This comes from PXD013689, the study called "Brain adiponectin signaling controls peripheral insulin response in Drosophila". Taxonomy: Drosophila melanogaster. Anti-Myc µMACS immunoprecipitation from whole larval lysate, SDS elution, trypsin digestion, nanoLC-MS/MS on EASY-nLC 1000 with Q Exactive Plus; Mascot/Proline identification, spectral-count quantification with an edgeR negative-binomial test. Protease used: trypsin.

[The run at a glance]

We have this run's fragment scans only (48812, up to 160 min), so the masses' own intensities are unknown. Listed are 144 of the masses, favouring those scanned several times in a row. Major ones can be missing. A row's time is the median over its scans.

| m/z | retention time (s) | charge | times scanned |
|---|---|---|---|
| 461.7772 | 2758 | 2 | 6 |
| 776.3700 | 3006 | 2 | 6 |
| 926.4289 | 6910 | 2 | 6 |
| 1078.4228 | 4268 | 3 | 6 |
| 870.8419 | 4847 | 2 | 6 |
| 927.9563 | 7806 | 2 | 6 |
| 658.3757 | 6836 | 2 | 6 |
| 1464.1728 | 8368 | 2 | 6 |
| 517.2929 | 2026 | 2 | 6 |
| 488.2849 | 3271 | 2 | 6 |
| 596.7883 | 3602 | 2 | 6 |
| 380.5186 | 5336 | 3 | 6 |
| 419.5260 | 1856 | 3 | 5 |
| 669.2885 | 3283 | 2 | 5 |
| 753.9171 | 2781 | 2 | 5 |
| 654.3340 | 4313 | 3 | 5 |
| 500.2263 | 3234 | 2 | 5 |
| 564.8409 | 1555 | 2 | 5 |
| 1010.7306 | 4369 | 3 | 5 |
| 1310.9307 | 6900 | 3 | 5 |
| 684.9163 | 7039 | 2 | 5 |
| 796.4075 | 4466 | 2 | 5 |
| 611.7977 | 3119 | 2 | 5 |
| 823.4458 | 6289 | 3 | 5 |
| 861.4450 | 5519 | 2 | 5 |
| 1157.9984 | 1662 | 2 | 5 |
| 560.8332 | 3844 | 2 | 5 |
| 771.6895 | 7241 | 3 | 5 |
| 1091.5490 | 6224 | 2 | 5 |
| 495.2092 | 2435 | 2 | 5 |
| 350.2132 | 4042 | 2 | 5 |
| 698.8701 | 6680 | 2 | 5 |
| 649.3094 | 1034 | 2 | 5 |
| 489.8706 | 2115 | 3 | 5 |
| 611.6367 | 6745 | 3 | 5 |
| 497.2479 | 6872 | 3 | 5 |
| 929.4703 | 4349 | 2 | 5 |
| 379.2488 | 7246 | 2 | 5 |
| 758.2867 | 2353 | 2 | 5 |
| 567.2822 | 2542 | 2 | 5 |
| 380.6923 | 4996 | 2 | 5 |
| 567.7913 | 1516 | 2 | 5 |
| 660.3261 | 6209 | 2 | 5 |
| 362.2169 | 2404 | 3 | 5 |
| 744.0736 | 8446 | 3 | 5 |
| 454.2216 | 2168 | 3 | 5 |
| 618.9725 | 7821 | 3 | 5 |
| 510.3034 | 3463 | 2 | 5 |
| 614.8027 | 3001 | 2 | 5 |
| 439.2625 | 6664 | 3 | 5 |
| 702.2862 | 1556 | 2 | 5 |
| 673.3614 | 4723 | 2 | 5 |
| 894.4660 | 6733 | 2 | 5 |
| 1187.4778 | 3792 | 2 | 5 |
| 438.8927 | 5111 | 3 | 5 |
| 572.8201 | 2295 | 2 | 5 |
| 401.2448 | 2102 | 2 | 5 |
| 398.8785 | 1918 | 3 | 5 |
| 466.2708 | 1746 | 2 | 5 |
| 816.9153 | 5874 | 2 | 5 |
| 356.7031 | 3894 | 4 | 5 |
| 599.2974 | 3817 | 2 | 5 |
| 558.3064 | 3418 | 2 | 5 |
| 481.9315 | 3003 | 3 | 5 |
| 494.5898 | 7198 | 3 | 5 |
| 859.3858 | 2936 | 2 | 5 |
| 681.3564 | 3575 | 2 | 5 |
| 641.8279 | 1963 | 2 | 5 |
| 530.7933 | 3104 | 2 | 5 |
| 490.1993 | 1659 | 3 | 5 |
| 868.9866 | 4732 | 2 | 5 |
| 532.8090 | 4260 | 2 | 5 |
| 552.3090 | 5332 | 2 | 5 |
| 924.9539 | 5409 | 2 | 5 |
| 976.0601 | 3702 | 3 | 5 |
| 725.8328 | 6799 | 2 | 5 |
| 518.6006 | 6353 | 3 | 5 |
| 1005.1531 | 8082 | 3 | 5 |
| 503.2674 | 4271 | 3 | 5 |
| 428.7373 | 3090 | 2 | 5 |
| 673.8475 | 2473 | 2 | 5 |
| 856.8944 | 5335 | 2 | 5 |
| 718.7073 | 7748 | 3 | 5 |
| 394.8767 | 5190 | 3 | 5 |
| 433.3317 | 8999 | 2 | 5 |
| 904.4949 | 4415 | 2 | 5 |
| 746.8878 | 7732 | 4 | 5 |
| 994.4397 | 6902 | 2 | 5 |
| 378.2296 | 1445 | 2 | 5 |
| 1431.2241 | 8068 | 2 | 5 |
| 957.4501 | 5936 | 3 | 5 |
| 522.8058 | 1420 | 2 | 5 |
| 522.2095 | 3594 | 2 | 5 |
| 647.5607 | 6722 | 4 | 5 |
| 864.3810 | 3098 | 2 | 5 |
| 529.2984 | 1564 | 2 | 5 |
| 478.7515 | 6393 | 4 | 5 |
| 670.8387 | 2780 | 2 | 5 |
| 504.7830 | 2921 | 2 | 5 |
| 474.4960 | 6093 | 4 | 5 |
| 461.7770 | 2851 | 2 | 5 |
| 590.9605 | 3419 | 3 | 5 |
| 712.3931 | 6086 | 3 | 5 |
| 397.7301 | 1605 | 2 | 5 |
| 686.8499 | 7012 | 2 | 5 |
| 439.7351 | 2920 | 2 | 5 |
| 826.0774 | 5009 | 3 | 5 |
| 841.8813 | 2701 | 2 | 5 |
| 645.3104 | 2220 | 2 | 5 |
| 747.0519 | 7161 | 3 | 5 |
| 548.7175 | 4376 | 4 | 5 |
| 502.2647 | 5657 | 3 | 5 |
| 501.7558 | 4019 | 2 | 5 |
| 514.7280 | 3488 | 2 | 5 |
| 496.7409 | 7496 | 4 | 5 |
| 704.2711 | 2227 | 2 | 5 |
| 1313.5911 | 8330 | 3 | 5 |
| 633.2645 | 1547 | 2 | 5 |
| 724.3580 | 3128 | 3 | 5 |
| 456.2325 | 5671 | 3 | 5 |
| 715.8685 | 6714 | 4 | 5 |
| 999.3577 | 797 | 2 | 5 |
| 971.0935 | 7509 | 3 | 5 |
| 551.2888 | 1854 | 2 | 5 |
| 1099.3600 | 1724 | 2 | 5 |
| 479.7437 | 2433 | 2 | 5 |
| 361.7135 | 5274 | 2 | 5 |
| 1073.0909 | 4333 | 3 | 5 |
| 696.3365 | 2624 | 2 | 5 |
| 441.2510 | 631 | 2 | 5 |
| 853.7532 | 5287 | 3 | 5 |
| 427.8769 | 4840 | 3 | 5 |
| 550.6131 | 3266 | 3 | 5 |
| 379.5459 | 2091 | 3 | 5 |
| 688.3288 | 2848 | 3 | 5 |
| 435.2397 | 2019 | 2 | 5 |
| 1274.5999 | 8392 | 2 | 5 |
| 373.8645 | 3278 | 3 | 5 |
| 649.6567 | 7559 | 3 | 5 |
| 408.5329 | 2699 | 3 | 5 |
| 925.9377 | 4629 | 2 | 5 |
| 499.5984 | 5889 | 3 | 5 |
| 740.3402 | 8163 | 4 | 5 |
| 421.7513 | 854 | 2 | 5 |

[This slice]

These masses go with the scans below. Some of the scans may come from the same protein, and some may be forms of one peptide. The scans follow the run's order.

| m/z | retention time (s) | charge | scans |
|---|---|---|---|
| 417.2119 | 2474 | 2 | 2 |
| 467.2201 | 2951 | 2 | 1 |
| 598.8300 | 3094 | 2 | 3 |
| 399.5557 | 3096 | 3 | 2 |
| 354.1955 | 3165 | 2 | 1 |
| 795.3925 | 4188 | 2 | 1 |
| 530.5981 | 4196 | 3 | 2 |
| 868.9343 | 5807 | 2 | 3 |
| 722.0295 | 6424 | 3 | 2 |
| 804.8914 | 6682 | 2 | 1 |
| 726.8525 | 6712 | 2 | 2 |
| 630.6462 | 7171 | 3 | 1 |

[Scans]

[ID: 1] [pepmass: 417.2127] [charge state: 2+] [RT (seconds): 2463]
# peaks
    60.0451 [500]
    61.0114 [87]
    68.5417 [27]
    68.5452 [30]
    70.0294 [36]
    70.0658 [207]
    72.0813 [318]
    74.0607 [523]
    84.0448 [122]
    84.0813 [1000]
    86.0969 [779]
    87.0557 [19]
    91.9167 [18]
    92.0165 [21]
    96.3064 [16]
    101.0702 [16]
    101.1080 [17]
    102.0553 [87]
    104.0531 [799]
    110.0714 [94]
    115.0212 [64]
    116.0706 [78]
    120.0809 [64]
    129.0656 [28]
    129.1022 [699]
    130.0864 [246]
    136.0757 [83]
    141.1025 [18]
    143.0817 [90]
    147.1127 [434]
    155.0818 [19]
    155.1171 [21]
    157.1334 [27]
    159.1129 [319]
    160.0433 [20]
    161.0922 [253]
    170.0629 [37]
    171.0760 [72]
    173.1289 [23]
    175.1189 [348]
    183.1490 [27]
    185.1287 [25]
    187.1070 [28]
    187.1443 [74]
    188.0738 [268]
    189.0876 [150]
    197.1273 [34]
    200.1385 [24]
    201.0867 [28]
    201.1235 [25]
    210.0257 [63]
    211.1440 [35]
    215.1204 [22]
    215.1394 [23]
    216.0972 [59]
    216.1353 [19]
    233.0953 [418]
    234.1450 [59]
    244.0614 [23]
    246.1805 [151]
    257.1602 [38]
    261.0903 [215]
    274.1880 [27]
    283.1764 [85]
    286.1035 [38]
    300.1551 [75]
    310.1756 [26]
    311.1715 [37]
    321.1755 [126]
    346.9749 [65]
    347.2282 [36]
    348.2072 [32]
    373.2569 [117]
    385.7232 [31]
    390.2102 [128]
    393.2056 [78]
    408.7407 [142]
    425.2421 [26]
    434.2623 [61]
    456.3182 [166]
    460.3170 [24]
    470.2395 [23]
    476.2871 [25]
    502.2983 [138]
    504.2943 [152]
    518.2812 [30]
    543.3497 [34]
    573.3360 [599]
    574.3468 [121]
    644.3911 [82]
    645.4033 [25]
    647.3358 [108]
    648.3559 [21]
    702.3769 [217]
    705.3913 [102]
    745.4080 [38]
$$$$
Proposed peptide: MEAEVVR
Confidence: firm
Not ruled out: none
Interpreted peaks: y1 at 175.12; y2 at 274.19; y3 at 373.26; y4 at 502.30; y5 at 573.34; y6 at 702.38; b2 at 261.09; y2-NH3 at 257.16; a2 at 233.10; int. AEV at 300.16; immonium V at 72.08; immonium E-H2O at 84.04; immonium E at 102.06; immonium M at 104.05

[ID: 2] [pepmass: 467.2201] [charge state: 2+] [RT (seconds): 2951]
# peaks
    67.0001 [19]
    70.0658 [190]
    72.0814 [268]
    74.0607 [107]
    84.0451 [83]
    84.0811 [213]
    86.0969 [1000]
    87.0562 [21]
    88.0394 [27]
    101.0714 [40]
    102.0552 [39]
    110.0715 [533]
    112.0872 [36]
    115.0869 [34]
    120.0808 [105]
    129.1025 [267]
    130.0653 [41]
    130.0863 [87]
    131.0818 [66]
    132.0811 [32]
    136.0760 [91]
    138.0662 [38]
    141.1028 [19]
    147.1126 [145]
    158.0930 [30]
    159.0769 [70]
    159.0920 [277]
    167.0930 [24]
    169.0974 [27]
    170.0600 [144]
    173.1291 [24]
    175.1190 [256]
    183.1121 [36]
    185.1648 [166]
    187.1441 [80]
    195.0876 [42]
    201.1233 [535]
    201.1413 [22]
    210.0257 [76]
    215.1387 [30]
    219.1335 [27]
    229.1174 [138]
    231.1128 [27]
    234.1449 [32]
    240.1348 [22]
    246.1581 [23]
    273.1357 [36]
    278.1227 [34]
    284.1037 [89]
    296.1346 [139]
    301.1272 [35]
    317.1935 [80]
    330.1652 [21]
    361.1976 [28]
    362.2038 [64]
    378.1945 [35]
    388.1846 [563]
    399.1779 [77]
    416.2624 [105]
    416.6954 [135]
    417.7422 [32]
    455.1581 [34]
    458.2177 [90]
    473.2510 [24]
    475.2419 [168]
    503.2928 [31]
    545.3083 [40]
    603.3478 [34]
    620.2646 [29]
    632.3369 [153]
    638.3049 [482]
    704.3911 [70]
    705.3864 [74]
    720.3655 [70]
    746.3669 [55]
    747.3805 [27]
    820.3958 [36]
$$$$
Proposed peptide: TGHYNWR
Confidence: firm
Not ruled out: none
Interpreted peaks: y1 at 175.12; y2 at 361.20; y3 at 475.24; y4 at 638.30; y5^2+ at 388.18; y6^2+ at 416.70; b2 at 159.08; b3 at 296.13; y1-NH3 at 158.09; b3-H2O at 278.12; a1 at 74.06; a2 at 131.08; parent-H2O^2+ at 458.22; immonium N at 87.06; immonium H at 110.07; immonium R-NH3 at 112.09; immonium Y at 136.08; immonium W at 159.09

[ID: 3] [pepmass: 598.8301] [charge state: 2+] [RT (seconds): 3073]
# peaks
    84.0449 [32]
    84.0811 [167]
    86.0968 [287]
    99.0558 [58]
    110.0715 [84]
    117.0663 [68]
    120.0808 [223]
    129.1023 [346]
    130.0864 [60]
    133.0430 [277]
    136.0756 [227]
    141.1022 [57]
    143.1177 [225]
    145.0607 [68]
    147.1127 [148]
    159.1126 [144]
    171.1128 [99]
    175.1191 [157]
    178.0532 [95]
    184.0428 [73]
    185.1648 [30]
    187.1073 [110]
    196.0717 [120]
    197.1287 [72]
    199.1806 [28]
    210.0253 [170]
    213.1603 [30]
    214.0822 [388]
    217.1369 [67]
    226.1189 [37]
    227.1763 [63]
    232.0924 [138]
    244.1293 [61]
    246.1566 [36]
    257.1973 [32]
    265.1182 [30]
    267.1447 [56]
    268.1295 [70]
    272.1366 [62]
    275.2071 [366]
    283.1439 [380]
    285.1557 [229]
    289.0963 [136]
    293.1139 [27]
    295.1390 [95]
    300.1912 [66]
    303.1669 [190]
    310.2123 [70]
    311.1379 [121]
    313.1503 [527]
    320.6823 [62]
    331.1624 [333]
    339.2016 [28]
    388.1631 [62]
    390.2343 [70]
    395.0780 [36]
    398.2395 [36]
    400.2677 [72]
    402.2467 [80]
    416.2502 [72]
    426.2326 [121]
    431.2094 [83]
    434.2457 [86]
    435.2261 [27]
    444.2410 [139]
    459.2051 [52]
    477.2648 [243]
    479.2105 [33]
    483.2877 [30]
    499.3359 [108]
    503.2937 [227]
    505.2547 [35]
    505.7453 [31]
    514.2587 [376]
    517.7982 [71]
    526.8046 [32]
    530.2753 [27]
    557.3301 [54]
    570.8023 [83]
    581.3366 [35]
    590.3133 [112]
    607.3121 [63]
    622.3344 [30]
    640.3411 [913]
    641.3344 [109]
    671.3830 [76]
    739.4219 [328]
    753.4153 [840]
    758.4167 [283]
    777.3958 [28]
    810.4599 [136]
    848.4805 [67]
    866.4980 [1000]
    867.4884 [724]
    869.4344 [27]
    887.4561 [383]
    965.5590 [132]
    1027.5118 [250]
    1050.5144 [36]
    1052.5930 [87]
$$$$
Proposed peptide: GSSVILYSDKK
Confidence: firm
Not ruled out: none
Interpreted peaks: y1 at 147.11; y2 at 275.21; y3 at 390.23; y4 at 477.26; y6 at 753.42; y7 at 866.50; y8 at 965.56; y8^2+ at 483.29; y9 at 1052.59; y9^2+ at 526.80; b2 at 145.06; b3 at 232.09; b4 at 331.16; b5 at 444.24; b6 at 557.33; y1-H2O at 129.10; y1-NH3 at 130.09; y2-H2O at 257.20; y7-H2O at 848.48; y9-H2O^2+ at 517.80; b3-H2O at 214.08; b4-H2O at 313.15; b5-H2O at 426.23; a2 at 117.07; a4 at 303.17; a5 at 416.25; parent-NH3^2+ at 590.31; int. SV-CO at 159.11; int. VI-CO at 185.16; int. SV at 187.11; int. IL-CO at 199.18; int. VI at 213.16; int. IL at 227.18; int. DK at 244.13; int. SVI at 300.19; int. LYSD at 479.21; immonium K-NH3 at 84.08; immonium L/I at 86.10; immonium Y at 136.08
Probable co-eluting peptide: GLC[Carbamidomethyl]GAVHTGVAR/2 at m/z 599.31, with b2 at 171.11; y1 at 175.12; y2 at 246.16; b4 at 388.16; y4 at 402.25; b5 at 459.21; y5 at 503.29; y7 at 739.42; y8 at 810.46; y10 at 1027.51

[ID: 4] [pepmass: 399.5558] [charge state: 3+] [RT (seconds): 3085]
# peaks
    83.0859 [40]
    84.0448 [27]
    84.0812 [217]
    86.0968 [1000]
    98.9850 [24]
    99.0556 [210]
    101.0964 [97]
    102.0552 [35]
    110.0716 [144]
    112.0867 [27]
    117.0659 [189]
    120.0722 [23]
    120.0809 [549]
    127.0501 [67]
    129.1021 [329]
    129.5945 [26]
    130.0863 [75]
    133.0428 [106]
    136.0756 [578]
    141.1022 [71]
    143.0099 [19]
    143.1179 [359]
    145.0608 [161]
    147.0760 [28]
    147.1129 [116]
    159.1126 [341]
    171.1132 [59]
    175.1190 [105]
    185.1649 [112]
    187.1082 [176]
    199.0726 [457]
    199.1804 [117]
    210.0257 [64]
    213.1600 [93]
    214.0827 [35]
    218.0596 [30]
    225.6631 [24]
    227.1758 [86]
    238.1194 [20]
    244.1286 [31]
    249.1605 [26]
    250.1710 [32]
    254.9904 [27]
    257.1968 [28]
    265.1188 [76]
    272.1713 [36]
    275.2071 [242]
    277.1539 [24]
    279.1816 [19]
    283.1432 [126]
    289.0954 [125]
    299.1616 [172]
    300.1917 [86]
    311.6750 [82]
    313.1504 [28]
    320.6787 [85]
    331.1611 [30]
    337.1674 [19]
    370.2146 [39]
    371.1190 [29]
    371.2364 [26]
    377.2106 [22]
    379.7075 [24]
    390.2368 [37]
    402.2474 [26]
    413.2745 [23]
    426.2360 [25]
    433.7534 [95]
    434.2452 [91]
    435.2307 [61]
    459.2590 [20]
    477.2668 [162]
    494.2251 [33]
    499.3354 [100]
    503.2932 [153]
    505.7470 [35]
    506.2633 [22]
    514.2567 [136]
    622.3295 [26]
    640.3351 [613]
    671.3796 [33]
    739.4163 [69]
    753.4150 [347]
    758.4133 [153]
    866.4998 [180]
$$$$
Same neutral mass as scan 3, in a different charge state and at about the same time. Recurring here: scan 3's b2, b4, y1, y2, y3, y4, y6 and y7.
Proposed peptide: GSSVILYSDKK
Confidence: firm
Not ruled out: none
Interpreted peaks: y1 at 147.11; y2 at 275.21; y3 at 390.24; y4 at 477.27; y5 at 640.34; y6 at 753.42; y6^2+ at 377.21; y7 at 866.50; y7^2+ at 433.75; b2 at 145.06; b4 at 331.16; y1-H2O at 129.10; y1-NH3 at 130.09; y2-H2O at 257.20; y2-NH3^2+ at 129.59; y3-NH3^2+ at 187.11; y4-H2O at 459.26; b2-H2O at 127.05; b3-H2O at 214.08; b4-H2O at 313.15; b5-H2O at 426.24; a2 at 117.07; int. VI-CO at 185.16; int. IL-CO at 199.18; int. VI at 213.16; int. IL at 227.18; int. DK at 244.13; int. LY-CO at 249.16; int. LY at 277.15; int. SVI at 300.19; int. SVIL at 413.27; int. YSDK at 494.23; immonium K-NH3 at 84.08; immonium L/I at 86.10; immonium Y at 136.08

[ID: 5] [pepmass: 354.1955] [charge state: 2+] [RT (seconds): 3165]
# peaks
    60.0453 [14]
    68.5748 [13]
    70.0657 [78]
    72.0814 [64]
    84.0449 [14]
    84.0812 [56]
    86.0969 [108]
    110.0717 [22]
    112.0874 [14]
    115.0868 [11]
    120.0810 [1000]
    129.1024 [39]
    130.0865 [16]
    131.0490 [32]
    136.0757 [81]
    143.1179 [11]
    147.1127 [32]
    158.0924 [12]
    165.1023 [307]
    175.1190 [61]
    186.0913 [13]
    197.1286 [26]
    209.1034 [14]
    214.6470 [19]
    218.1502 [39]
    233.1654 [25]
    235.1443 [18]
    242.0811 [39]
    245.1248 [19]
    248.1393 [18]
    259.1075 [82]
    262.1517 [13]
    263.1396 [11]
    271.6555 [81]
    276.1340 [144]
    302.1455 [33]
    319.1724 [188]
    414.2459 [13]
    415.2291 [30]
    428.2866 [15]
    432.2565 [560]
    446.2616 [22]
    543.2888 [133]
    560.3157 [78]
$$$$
Proposed peptide: FGAGLSR
Confidence: fair
Not ruled out: FGALGSR [speculative]
The order of two neighbouring residues is in doubt.
Interpreted peaks, assuming the first: y1 at 175.12; y2 at 262.15; y4 at 432.26; y6 at 560.32; b3 at 276.13; y1-NH3 at 158.09; y2-NH3 at 245.12; y4-H2O at 414.25; y4-NH3 at 415.23; y6-NH3 at 543.29; y6-H2O^2+ at 271.66; a3 at 248.14; immonium S at 60.05; immonium L/I at 86.10; immonium R-NH3 at 112.09; immonium F at 120.08

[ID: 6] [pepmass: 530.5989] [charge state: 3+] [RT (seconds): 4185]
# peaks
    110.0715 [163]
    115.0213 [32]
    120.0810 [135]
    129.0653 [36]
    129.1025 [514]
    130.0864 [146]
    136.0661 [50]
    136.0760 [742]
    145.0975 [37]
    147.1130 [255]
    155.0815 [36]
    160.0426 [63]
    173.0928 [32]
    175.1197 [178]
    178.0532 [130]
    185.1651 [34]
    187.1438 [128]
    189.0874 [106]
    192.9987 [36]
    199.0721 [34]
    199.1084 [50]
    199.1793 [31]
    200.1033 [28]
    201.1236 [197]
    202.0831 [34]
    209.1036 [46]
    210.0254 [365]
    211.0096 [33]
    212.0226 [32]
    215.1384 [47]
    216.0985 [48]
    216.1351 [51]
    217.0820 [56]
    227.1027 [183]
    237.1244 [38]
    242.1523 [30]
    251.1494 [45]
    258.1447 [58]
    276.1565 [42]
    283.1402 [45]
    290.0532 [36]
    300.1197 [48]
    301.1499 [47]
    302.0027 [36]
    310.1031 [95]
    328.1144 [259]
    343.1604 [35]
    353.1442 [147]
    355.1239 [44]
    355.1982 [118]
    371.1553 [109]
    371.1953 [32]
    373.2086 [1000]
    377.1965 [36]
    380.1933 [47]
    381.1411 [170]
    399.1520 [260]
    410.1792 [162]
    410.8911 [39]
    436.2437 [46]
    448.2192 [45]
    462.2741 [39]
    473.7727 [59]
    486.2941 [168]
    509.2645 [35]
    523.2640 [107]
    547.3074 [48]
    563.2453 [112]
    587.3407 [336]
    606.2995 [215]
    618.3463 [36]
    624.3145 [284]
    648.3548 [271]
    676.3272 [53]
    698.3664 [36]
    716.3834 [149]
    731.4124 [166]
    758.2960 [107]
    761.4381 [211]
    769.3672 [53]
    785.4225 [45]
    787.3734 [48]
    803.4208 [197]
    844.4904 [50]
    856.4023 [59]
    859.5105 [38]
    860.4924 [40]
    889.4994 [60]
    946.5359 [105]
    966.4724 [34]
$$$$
Proposed peptide: SNAHLTYSETLPEK
Confidence: firm
Not ruled out: none
Interpreted peaks: y1 at 147.11; y2 at 276.16; y3 at 373.21; y4 at 486.29; y5 at 587.34; y6 at 716.38; y7 at 803.42; y8 at 966.47; b2 at 202.08; b4 at 410.18; b5 at 523.26; b6 at 624.31; b7 at 787.37; y1-H2O at 129.10; y1-NH3 at 130.09; y2-H2O at 258.14; y3-H2O at 355.20; y6-H2O at 698.37; b6-H2O at 606.30; b7-H2O at 769.37; b8-H2O at 856.40; int. LT-CO at 187.14; int. SE-CO at 189.09; int. SE-H2O at 199.07; int. PE-CO at 199.11; int. AH at 209.10; int. LT at 215.14; int. SE at 217.08; int. PE at 227.10; int. HL at 251.15; immonium H at 110.07; immonium Y at 136.08

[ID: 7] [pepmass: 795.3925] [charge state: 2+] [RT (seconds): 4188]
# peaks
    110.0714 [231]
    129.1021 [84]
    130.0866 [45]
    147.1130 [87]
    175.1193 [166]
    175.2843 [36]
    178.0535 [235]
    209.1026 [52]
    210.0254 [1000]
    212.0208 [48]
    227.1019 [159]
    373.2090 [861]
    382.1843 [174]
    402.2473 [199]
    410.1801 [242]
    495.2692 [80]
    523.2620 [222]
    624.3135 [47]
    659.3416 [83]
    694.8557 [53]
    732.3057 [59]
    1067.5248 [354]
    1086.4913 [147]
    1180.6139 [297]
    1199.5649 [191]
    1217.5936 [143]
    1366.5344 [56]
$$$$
Same neutral mass as scan 6, in a different charge state and at about the same time. Shared peaks include that scan's b4, b5, b6, y1 and y3.
Proposed peptide: SNAHLTYSETLPEK
Confidence: firm
Not ruled out: none
Interpreted peaks: y1 at 147.11; y3 at 373.21; y9 at 1067.52; y10 at 1180.61; y11^2+ at 659.34; y12^2+ at 694.86; b4 at 410.18; b5 at 523.26; b6 at 624.31; b11 at 1217.59; y1-H2O at 129.10; y1-NH3 at 130.09; b10-H2O at 1086.49; b11-H2O at 1199.56; a4 at 382.18; a5 at 495.27; int. AH at 209.10; int. PE at 227.10; immonium H at 110.07

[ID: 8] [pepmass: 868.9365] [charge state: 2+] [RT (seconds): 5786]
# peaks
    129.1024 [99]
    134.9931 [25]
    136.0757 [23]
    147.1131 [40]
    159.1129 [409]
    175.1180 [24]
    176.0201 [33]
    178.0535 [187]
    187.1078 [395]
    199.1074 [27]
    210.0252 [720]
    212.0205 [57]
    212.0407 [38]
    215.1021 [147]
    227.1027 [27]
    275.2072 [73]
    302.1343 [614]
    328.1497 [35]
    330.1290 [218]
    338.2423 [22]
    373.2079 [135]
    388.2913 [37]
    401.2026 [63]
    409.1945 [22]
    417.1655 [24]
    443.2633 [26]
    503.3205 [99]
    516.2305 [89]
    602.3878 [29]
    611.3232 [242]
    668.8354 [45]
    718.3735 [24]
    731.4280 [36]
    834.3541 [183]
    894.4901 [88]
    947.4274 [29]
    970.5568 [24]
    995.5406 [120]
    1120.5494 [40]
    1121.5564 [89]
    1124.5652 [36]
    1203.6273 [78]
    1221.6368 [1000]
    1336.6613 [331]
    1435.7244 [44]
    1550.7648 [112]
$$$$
Proposed peptide: SVDVDPETYEVDIKK
Confidence: firm
Not ruled out: none
Interpreted peaks: y1 at 147.11; y2 at 275.21; y3 at 388.29; y4 at 503.32; y5 at 602.39; y6 at 731.43; y7 at 894.49; y8 at 995.54; y10 at 1221.64; y10^2+ at 611.32; y11 at 1336.66; y11^2+ at 668.84; y12 at 1435.72; y12^2+ at 718.37; y13 at 1550.76; b2 at 187.11; b3 at 302.13; b4 at 401.20; b5 at 516.23; y1-H2O at 129.10; y10-H2O at 1203.63; a2 at 159.11; a4 at 373.21; int. PE-CO at 199.11; int. VD at 215.10; int. PE at 227.10; int. PET at 328.15; int. DVD at 330.13; immonium Y at 136.08

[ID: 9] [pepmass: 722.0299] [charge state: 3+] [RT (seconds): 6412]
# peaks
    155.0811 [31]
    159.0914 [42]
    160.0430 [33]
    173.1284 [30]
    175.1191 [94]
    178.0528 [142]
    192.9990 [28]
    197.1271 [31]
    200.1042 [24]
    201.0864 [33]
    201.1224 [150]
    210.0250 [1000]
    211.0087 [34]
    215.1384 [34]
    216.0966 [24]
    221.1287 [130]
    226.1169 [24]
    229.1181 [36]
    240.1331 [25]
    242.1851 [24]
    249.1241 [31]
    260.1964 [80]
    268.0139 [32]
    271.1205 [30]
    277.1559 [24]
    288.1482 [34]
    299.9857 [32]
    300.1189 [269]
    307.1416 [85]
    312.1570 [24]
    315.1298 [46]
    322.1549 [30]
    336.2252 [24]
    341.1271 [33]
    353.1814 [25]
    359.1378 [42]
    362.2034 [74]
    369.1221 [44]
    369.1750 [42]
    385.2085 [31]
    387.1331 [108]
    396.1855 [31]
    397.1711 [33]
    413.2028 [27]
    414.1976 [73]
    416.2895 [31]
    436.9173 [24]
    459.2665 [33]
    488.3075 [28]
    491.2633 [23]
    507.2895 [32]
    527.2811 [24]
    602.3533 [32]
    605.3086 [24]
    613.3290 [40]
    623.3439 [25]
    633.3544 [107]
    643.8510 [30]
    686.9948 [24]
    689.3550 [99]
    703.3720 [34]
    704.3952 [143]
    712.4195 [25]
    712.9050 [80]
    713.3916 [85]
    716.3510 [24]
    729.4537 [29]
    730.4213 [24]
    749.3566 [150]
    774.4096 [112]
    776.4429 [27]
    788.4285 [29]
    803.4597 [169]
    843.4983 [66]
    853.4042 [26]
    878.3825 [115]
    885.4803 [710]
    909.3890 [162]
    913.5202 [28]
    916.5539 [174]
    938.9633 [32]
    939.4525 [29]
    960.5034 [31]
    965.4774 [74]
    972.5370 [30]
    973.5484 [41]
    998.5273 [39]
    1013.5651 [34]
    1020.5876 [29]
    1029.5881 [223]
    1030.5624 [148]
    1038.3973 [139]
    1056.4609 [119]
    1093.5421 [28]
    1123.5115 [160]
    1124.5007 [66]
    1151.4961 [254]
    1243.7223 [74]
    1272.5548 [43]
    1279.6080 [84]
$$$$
Proposed peptide: MRPFSGSDC[Carbamidomethyl]LKPVTEGINR
Confidence: firm
Not ruled out: none
Interpreted peaks: y1 at 175.12; y4 at 459.27; y6 at 689.36; y7 at 788.43; y8 at 885.48; y9 at 1013.57; y9^2+ at 507.29; y11^2+ at 643.85; y17^2+ at 938.96; b2 at 288.15; b8 at 878.38; b9 at 1038.40; b10 at 1151.50; b11 at 1279.61; b15^2+ at 853.40; b2-NH3 at 271.12; parent-NH3^3+ at 716.35; int. EGIN at 414.20

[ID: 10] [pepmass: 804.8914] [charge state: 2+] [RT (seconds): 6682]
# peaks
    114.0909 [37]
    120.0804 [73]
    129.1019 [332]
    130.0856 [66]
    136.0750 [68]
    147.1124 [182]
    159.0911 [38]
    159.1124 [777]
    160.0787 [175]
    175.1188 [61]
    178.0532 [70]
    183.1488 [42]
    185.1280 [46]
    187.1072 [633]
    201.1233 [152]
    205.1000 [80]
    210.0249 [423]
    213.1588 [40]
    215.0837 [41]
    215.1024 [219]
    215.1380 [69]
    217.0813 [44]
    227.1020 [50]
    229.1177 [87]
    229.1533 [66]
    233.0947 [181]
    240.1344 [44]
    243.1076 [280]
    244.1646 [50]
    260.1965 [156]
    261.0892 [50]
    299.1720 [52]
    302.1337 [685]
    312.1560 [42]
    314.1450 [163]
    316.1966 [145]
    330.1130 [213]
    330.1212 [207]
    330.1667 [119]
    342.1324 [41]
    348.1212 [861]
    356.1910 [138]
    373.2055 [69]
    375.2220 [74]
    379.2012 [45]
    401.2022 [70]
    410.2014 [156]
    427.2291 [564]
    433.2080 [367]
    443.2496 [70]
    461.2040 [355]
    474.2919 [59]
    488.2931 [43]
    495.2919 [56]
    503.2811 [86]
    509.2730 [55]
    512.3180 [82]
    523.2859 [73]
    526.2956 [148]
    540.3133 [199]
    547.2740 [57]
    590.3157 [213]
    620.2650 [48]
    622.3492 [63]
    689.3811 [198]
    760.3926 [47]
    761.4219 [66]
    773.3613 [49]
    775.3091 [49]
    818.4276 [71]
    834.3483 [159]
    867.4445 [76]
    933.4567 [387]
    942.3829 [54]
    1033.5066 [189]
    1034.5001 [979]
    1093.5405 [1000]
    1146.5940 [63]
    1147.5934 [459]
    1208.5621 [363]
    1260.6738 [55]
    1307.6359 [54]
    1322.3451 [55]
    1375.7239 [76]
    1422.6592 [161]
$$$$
Compared with scan 8, this peptide measures about 128.09 Da lighter. Recurring here: that scan's b2, b3, b4 and y1. Moved by the same mass: that scan's y3 to 260.20 (y2 here), y4 to 375.22 (y3 here), y5 to 474.29 (y4 here), y8 to 867.44 (y7 here), y10 to 1093.54 (y9 here).
Proposed peptide: SVDVDPETYEVDIK
Confidence: good
Not ruled out: none
Interpreted peaks: y1 at 147.11; y2 at 260.20; y3 at 375.22; y4 at 474.29; y7 at 867.44; y9 at 1093.54; y9^2+ at 547.27; y10 at 1208.56; y11 at 1307.64; y12 at 1422.66; b2 at 187.11; b3 at 302.13; b4 at 401.20; y1-H2O at 129.10; y1-NH3 at 130.09; a2 at 159.11; a4 at 373.21; int. VDP at 312.16; immonium Y at 136.08

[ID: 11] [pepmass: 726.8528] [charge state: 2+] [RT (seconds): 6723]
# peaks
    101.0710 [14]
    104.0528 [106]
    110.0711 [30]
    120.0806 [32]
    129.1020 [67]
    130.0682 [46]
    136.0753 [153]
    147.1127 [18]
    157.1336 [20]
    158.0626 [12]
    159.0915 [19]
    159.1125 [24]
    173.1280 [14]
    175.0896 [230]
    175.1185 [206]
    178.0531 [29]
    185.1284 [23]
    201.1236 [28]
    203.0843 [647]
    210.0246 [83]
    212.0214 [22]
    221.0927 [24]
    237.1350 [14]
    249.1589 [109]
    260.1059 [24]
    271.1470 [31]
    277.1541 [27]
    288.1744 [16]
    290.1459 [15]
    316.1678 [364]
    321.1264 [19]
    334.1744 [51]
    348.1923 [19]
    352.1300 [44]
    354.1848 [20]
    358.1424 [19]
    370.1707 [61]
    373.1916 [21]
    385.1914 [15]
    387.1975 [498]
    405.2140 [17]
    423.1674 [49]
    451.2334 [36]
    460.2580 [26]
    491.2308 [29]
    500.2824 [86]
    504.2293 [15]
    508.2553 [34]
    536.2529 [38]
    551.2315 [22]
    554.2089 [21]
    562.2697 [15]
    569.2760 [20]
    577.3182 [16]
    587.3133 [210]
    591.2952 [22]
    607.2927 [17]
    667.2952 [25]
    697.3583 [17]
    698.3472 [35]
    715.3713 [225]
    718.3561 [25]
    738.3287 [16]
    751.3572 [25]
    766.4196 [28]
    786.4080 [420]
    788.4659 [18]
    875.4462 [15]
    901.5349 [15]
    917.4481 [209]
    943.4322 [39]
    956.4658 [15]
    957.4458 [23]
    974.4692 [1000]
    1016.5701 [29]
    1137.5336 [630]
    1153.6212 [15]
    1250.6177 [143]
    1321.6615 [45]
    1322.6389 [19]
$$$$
Proposed peptide: MALYGMAQSIPDR
Confidence: firm
Not ruled out: none
Interpreted peaks: y1 at 175.12; y2 at 290.15; y3 at 387.20; y4 at 500.28; y5 at 587.31; y6 at 715.37; y7 at 786.41; y8 at 917.45; y9 at 974.47; y10 at 1137.53; y10^2+ at 569.28; y11 at 1250.62; y12 at 1321.66; b2 at 203.08; b3 at 316.17; b5 at 536.25; b6 at 667.30; b7 at 738.33; y3-NH3 at 370.17; y6-H2O at 697.36; y6-NH3 at 698.35; y7-NH3^2+ at 385.19; y9-H2O at 956.47; y9-NH3 at 957.45; a2 at 175.09; a3 at 288.17; a5 at 508.26; int. AL-CO at 157.13; int. SI-CO at 173.13; int. AL at 185.13; int. SI at 201.12; int. YG at 221.09; int. LY-CO at 249.16; int. GMA at 260.11; int. LY at 277.15; int. LYG at 334.17; int. ALY at 348.19; int. YGM at 352.13; int. ALYG at 405.21; int. YGMA at 423.17; immonium Q at 101.07; immonium M at 104.05; immonium Y at 136.08

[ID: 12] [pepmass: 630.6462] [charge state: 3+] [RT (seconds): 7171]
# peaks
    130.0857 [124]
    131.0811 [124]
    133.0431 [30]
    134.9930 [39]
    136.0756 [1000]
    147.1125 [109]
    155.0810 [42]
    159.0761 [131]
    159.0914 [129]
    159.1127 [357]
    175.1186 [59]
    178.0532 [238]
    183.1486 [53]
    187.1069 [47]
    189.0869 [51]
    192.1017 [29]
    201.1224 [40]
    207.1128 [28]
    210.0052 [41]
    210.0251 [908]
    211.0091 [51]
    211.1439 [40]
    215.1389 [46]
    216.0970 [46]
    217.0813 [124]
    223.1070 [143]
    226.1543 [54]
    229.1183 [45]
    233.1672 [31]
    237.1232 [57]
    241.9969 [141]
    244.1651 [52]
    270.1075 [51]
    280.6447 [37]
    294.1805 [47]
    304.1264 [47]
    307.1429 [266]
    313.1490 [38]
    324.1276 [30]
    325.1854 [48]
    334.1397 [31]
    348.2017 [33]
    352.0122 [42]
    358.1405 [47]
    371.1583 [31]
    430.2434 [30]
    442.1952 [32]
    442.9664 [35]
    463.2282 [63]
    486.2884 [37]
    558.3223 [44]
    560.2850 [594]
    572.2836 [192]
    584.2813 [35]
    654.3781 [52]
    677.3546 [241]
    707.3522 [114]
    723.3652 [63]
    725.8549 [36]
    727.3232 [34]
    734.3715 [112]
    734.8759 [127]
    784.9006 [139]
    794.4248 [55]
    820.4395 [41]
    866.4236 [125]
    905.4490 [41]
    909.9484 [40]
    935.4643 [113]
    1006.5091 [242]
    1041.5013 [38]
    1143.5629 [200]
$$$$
Proposed peptide: ASYTNPLHADLFPGVC[Carbamidomethyl]K
Confidence: firm
Not ruled out: none
Interpreted peaks: y1 at 147.11; y2 at 307.14; y4 at 463.23; y5 at 560.29; y5^2+ at 280.64; y6 at 707.35; y7 at 820.44; y8 at 935.46; y9 at 1006.51; y10 at 1143.56; y10^2+ at 572.28; y12^2+ at 677.35; y13^2+ at 734.37; y14^2+ at 784.90; y15^2+ at 866.42; y16^2+ at 909.95; b2 at 159.08; y1-NH3 at 130.09; y13-NH3^2+ at 725.85; b3-H2O at 304.13; a2 at 131.08; int. PG at 155.08; int. PL-CO at 183.15; int. DL-CO at 201.12; int. PL at 211.14; int. TN at 216.10; int. DL at 229.12; int. TNP at 313.15; int. HAD at 324.13; int. NPL at 325.19; int. PLH at 348.20; immonium C(cam) at 133.04; immonium Y at 136.08; y13^2+ isotope at 734.88

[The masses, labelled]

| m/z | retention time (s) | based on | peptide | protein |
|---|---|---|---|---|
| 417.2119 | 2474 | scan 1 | MEAEVVR | Sply |
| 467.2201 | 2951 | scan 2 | TGHYNWR | Sply |
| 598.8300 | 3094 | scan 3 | GSSVILYSDKK | Sply |
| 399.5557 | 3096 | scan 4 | GSSVILYSDKK | Sply |
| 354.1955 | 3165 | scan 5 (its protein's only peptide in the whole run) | FGAGLSR (uncertain) | MIP03833p (B9EQY9), if the peptide is right (rests on one peptide) |
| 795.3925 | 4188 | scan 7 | SNAHLTYSETLPEK | Sply |
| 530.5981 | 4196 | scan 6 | SNAHLTYSETLPEK | Sply |
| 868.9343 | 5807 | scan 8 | SVDVDPETYEVDIKK | Sply |
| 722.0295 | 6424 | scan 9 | MRPFSGSDC[Carbamidomethyl]LKPVTEGINR | Sply |
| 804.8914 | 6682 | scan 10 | SVDVDPETYEVDIK | Sply |
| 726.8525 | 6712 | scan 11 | MALYGMAQSIPDR | Sply |
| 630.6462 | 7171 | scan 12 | ASYTNPLHADLFPGVC[Carbamidomethyl]K | Sply |

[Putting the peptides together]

- Scans 1, 2, 3, 4, 6, 7, 8, 9, 10, 11 and 12: 9 peptides of Sphingosine-1-phosphate lyase (Sply, Q9V7Y2). These scans cover residues 1-19, 93-106, 123-129, 155-178, 247-261, 349-359 and 512-524 of its 545 residues.